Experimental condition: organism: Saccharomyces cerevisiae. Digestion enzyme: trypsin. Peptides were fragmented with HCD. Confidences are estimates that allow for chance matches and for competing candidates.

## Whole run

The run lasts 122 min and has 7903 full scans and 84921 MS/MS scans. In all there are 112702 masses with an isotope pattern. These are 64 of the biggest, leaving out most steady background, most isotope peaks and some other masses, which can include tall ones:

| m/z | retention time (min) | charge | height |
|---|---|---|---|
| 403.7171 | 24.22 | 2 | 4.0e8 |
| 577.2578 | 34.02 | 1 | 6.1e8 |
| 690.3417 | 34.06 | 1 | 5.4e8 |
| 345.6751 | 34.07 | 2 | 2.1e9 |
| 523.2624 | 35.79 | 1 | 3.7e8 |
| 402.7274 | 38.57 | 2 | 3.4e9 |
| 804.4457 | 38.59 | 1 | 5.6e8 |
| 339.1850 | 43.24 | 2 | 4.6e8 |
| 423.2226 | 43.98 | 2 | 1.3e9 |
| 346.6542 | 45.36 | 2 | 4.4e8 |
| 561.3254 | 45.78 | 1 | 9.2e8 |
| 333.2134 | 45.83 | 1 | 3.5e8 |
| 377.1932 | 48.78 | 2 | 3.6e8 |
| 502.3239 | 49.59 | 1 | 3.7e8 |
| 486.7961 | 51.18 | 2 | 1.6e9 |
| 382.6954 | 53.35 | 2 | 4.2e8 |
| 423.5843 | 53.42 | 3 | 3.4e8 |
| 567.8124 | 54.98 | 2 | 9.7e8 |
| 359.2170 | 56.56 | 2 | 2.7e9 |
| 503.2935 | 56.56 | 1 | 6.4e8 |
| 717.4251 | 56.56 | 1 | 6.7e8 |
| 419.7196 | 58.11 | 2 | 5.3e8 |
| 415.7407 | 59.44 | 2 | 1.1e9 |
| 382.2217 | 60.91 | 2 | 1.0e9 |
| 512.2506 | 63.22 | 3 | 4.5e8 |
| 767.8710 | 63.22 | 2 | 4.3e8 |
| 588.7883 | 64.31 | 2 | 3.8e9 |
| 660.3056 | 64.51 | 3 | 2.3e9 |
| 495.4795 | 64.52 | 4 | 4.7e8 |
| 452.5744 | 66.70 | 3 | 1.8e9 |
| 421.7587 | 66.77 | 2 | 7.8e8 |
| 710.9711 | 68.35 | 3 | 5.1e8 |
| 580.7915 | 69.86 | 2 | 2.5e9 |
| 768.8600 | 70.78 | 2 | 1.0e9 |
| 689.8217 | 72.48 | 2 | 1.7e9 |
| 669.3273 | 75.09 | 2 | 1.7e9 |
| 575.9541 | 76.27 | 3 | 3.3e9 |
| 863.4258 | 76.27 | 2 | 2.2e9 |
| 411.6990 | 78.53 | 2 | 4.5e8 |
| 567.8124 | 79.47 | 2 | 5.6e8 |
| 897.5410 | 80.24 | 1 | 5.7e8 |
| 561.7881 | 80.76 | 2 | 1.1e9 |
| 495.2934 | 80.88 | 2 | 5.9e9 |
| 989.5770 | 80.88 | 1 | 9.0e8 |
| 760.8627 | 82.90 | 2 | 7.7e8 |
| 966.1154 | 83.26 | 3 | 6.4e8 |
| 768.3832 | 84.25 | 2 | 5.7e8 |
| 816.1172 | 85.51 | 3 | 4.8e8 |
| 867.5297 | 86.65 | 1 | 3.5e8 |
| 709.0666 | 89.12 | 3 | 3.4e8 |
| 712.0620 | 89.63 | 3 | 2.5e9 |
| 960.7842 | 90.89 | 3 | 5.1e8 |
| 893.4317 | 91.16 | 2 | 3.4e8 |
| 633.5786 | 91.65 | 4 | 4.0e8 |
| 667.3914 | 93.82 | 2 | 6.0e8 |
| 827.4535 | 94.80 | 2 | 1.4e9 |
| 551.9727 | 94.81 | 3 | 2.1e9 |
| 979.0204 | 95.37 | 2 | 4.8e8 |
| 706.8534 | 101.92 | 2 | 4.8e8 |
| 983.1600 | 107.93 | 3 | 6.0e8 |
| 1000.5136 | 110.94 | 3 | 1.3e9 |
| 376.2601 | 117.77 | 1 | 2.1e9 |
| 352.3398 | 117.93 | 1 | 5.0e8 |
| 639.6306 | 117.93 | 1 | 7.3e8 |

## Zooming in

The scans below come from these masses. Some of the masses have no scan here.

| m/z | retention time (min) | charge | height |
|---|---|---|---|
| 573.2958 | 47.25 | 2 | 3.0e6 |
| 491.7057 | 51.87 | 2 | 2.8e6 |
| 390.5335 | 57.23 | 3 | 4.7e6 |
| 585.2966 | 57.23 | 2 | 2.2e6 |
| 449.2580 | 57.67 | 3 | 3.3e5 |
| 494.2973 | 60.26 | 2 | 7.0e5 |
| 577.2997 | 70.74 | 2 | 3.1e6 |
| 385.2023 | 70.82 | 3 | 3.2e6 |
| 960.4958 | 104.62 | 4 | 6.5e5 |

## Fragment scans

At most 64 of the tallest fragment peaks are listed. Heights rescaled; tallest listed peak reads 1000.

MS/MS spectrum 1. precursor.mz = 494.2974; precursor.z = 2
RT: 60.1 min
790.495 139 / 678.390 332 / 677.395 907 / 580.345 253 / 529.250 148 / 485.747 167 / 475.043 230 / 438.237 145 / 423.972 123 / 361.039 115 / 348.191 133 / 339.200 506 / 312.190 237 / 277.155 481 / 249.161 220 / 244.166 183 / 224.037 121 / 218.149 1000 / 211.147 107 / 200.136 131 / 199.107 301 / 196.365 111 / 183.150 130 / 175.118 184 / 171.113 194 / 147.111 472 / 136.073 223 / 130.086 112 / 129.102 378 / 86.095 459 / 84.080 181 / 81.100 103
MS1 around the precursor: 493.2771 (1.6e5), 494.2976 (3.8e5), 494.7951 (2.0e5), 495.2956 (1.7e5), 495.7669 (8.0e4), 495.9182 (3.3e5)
Ion assignments: none
Ranking: unidentified

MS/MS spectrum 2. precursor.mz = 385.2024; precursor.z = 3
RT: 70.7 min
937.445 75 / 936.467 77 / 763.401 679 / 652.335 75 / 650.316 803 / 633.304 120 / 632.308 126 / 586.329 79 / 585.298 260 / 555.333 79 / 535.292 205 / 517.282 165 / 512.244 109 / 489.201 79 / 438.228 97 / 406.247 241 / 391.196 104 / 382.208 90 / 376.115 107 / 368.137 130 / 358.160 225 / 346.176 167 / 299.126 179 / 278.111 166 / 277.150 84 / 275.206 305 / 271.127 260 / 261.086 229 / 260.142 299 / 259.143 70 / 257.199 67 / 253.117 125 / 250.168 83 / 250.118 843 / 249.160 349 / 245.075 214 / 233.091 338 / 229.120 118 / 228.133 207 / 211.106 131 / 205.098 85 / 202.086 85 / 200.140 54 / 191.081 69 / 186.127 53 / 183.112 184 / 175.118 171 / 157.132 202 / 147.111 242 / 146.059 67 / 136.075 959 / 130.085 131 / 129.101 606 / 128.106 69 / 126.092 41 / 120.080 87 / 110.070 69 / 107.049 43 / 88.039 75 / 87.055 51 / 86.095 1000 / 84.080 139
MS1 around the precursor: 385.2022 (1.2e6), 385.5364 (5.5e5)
Ion assignments:
mz,ion
86.095,imm(L/I)
136.075,imm(Y)
250.118,internal-NY-CO
650.316,y5
763.401,y6
129.101,y1-H2O
275.206,y2
260.142,internal-MK
147.111,y1
406.247,y3
358.160,internal-LDE
245.075,internal-DE
228.133,b2
535.292,y4
278.111,internal-NY
517.282,y4-H2O
84.080,imm(K-NH3)
130.085,y1-NH3
211.106,b2-NH3
632.308,y5-H2O
229.120,internal-LD
512.244,y8-NH3²⁺
376.115,internal-DEM
391.196,b3
382.208,y6²⁺
489.201,internal-LDEM
88.039,imm(D)
259.143,y4-H2O²⁺
200.140,a2
87.055,imm(N)
Ranking:
1. INYLDEMKK (prob. 99%)

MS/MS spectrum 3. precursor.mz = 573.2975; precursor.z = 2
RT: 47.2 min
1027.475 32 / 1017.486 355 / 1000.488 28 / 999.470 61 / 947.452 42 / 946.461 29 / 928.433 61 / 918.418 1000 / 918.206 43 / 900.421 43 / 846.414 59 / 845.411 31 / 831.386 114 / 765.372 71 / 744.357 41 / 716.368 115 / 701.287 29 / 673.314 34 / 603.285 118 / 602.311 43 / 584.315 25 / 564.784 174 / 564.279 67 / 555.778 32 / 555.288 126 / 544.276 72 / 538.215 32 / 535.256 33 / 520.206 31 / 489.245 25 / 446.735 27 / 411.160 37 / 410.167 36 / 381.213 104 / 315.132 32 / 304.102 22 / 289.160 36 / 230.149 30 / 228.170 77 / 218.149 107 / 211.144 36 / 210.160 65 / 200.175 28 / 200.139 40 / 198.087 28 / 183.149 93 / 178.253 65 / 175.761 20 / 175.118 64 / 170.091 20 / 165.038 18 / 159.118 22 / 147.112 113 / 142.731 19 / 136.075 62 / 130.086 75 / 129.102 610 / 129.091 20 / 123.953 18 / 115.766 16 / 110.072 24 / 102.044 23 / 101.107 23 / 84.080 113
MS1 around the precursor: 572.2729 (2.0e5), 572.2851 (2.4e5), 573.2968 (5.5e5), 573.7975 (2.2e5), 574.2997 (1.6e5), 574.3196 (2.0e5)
Ion assignments:
mz,ion
918.418,y8
129.102,y1-H2O
1017.486,y9
564.784,parent-NH3²⁺
831.386,y7
84.080,imm(K-NH3)
147.112,y1
218.149,y2
381.213,y3
228.170,b2
130.086,y1-NH3
544.276,y4
765.372,b7
210.160,b2-H2O
136.075,imm(Y)
928.433,b8
999.470,b9
900.421,y8-H2O
602.311,b6
744.357,y6
200.139,y2-H2O
211.144,b2-NH3
673.314,y5
200.175,a2
101.107,a1
Ranking:
1. KVSSAEYYAK (prob. 99%)

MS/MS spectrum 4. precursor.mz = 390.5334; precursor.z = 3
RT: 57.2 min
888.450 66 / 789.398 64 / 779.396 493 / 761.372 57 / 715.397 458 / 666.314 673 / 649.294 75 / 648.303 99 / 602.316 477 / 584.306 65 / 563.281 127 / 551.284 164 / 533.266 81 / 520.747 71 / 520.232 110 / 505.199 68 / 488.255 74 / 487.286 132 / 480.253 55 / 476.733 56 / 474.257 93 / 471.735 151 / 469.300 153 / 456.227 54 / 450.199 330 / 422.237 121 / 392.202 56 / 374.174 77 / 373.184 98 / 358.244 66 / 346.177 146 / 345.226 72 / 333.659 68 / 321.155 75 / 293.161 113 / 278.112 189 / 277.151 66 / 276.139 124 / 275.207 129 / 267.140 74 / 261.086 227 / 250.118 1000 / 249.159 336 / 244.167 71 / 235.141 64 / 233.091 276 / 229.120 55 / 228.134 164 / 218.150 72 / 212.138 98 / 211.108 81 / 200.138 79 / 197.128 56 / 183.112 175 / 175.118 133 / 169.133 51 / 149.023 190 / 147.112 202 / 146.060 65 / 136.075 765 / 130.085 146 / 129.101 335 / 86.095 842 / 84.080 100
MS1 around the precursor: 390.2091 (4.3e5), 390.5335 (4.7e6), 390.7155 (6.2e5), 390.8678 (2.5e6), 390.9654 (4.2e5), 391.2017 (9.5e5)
Against scan 2, this peptide measures about 15.99 Da heavier. Shared peaks include scan 2's b2, y1 and y2. Shifted by that mass: scan 2's y3 to 422.237, y4 to 551.284, y5 to 666.314, y6 to 779.396.
Ion assignments:
mz,ion
250.118,internal-NY-CO
86.095,imm(L/I)
136.075,imm(Y)
666.314,y5
779.396,y6
602.316,y5-CH4SO
715.397,y6-CH4SO
129.101,y1-H2O
147.112,y1
278.112,internal-NY
551.284,y4
228.134,b2
471.735,y7²⁺
130.085,y1-NH3
487.286,y4-CH4SO
275.207,y2
276.139,internal-M[+15.9949]K
422.237,y3
84.080,imm(K-NH3)
648.303,y5-H2O
373.184,b3-H2O
211.108,b2-NH3
533.266,y4-H2O
200.138,a2
374.174,b3-NH3
649.294,y5-NH3
267.140,y4-H2O²⁺
333.659,y5²⁺
358.244,y3-CH4SO
Ranking:
1. INYLDEM[+15.9949]KK (prob. 99%)

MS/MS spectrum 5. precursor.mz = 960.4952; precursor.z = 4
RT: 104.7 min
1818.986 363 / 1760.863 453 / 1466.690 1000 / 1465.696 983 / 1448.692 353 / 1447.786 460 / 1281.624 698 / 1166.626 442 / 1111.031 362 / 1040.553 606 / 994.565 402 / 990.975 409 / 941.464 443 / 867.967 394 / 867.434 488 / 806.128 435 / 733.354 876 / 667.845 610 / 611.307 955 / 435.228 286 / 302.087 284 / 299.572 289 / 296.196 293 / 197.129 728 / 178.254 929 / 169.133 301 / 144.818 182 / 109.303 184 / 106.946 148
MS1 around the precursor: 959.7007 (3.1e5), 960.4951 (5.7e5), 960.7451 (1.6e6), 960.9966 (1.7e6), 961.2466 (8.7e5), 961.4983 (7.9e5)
Ion assignments:
mz,ion
1466.690,y13 iso1
1465.696,y13
611.307,b12²⁺
733.354,y13²⁺
1281.624,y11
667.845,b13²⁺
1447.786,b14
1760.863,y16
1448.692,y13-NH3
296.196,internal-VVP
Ranking:
1. AHVYTHEAAGLAILSQAM[+15.9949]VVPVVPSN[+0.9840]GDYLTLEDIK (prob. 45%)

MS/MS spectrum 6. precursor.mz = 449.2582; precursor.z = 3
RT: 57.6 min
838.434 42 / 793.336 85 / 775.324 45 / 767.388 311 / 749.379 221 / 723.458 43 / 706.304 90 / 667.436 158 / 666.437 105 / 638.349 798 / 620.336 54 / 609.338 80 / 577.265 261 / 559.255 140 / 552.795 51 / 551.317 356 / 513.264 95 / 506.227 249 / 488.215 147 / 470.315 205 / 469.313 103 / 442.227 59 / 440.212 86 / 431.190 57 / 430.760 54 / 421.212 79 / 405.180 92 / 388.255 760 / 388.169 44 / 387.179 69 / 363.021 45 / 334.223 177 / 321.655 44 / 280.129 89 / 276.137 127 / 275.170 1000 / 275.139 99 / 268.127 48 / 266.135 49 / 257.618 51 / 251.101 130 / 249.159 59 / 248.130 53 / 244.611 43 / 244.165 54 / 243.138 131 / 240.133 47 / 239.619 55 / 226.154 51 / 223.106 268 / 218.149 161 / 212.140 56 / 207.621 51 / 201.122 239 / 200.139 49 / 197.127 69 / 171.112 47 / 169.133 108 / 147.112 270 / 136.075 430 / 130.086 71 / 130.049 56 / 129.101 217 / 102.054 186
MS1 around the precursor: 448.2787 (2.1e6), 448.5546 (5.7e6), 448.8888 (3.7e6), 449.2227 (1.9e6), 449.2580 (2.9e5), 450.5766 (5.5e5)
Ion assignments: none
Ranking: no confident match

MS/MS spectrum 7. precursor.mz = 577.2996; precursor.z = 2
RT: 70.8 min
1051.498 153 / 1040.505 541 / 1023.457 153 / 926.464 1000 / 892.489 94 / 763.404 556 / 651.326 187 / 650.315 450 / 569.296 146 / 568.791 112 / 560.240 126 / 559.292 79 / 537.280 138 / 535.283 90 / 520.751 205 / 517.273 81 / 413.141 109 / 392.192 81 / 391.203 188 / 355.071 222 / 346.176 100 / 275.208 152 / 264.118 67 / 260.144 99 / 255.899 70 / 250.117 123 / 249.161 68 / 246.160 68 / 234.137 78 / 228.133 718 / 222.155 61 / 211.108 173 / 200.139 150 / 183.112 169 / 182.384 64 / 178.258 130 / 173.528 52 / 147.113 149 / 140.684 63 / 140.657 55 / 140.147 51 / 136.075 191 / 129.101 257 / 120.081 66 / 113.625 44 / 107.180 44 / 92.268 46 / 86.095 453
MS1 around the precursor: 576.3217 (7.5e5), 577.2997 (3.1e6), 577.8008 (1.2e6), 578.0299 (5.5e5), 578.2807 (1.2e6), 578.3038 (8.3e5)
Same neutral mass as scan 2, in a different charge state and at about the same time. Shared peaks include that scan's b2, b3, y1, y2, y4, y5 and y6.
Ion assignments:
mz,ion
926.464,y7
228.133,b2
763.404,y6
1040.505,y8
86.095,imm(L/I)
650.315,y5
129.101,y1-H2O
520.751,y8²⁺
136.075,imm(Y)
391.203,b3
211.108,b2-NH3
275.208,y2
200.139,a2
147.113,y1
569.296,parent-NH3²⁺ iso1
568.791,parent-NH3²⁺
260.144,internal-MK
535.283,y4
517.273,y4-H2O
Ranking:
1. INYLDEMKK (prob. 99%)

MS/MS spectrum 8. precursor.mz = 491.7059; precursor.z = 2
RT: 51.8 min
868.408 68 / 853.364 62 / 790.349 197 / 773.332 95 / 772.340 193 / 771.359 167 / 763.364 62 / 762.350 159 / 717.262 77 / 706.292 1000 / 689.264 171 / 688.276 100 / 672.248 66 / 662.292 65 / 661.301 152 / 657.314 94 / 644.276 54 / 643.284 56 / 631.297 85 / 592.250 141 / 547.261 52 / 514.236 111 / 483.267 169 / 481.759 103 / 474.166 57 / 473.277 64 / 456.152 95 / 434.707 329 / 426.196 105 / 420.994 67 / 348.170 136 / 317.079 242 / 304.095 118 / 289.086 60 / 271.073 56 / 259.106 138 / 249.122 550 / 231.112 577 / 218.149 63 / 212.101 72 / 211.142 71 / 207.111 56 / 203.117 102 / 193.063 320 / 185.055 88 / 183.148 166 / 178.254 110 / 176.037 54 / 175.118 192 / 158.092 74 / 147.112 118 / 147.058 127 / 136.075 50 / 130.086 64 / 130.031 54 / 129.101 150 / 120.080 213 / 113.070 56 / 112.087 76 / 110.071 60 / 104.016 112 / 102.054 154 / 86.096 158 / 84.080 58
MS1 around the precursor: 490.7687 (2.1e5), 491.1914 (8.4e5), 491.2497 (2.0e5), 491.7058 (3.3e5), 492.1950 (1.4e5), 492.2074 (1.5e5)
Ion assignments:
mz,ion
706.292,y5
249.122,a2
193.063,y1
120.080,imm(F)
790.349,b6
772.340,b6-H2O
689.264,y5-NH3
762.350,a6
102.054,a1
661.301,b5
592.250,y4
259.106,b2-H2O
304.095,y2-H2O
514.236,internal-NRNE
688.276,y5-H2O
773.332,b6-NH3
112.087,imm(R-NH3)
853.364,y6
643.284,b5-H2O
644.276,b5-NH3
547.261,b4
Ranking:
1. [+42.0106]-SFNRNEC[+71.0371] (prob. 40%)

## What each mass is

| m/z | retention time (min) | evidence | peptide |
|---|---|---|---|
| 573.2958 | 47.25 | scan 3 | KVSSAEYYAK |
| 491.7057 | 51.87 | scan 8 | [+42.0106]-SFNRNEC[+71.0371] (only a guess) |
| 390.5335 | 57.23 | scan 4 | INYLDEM[+15.9949]KK |
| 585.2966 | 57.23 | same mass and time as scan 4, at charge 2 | INYLDEM[+15.9949]KK |
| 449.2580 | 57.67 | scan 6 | unknown |
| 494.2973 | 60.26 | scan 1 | unknown |
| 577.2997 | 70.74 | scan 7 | INYLDEMKK |
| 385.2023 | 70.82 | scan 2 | INYLDEMKK |
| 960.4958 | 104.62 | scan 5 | AHVYTHEAAGLAILSQAM[+15.9949]VVPVVPSN[+0.9840]GDYLTLEDIK (only a guess) |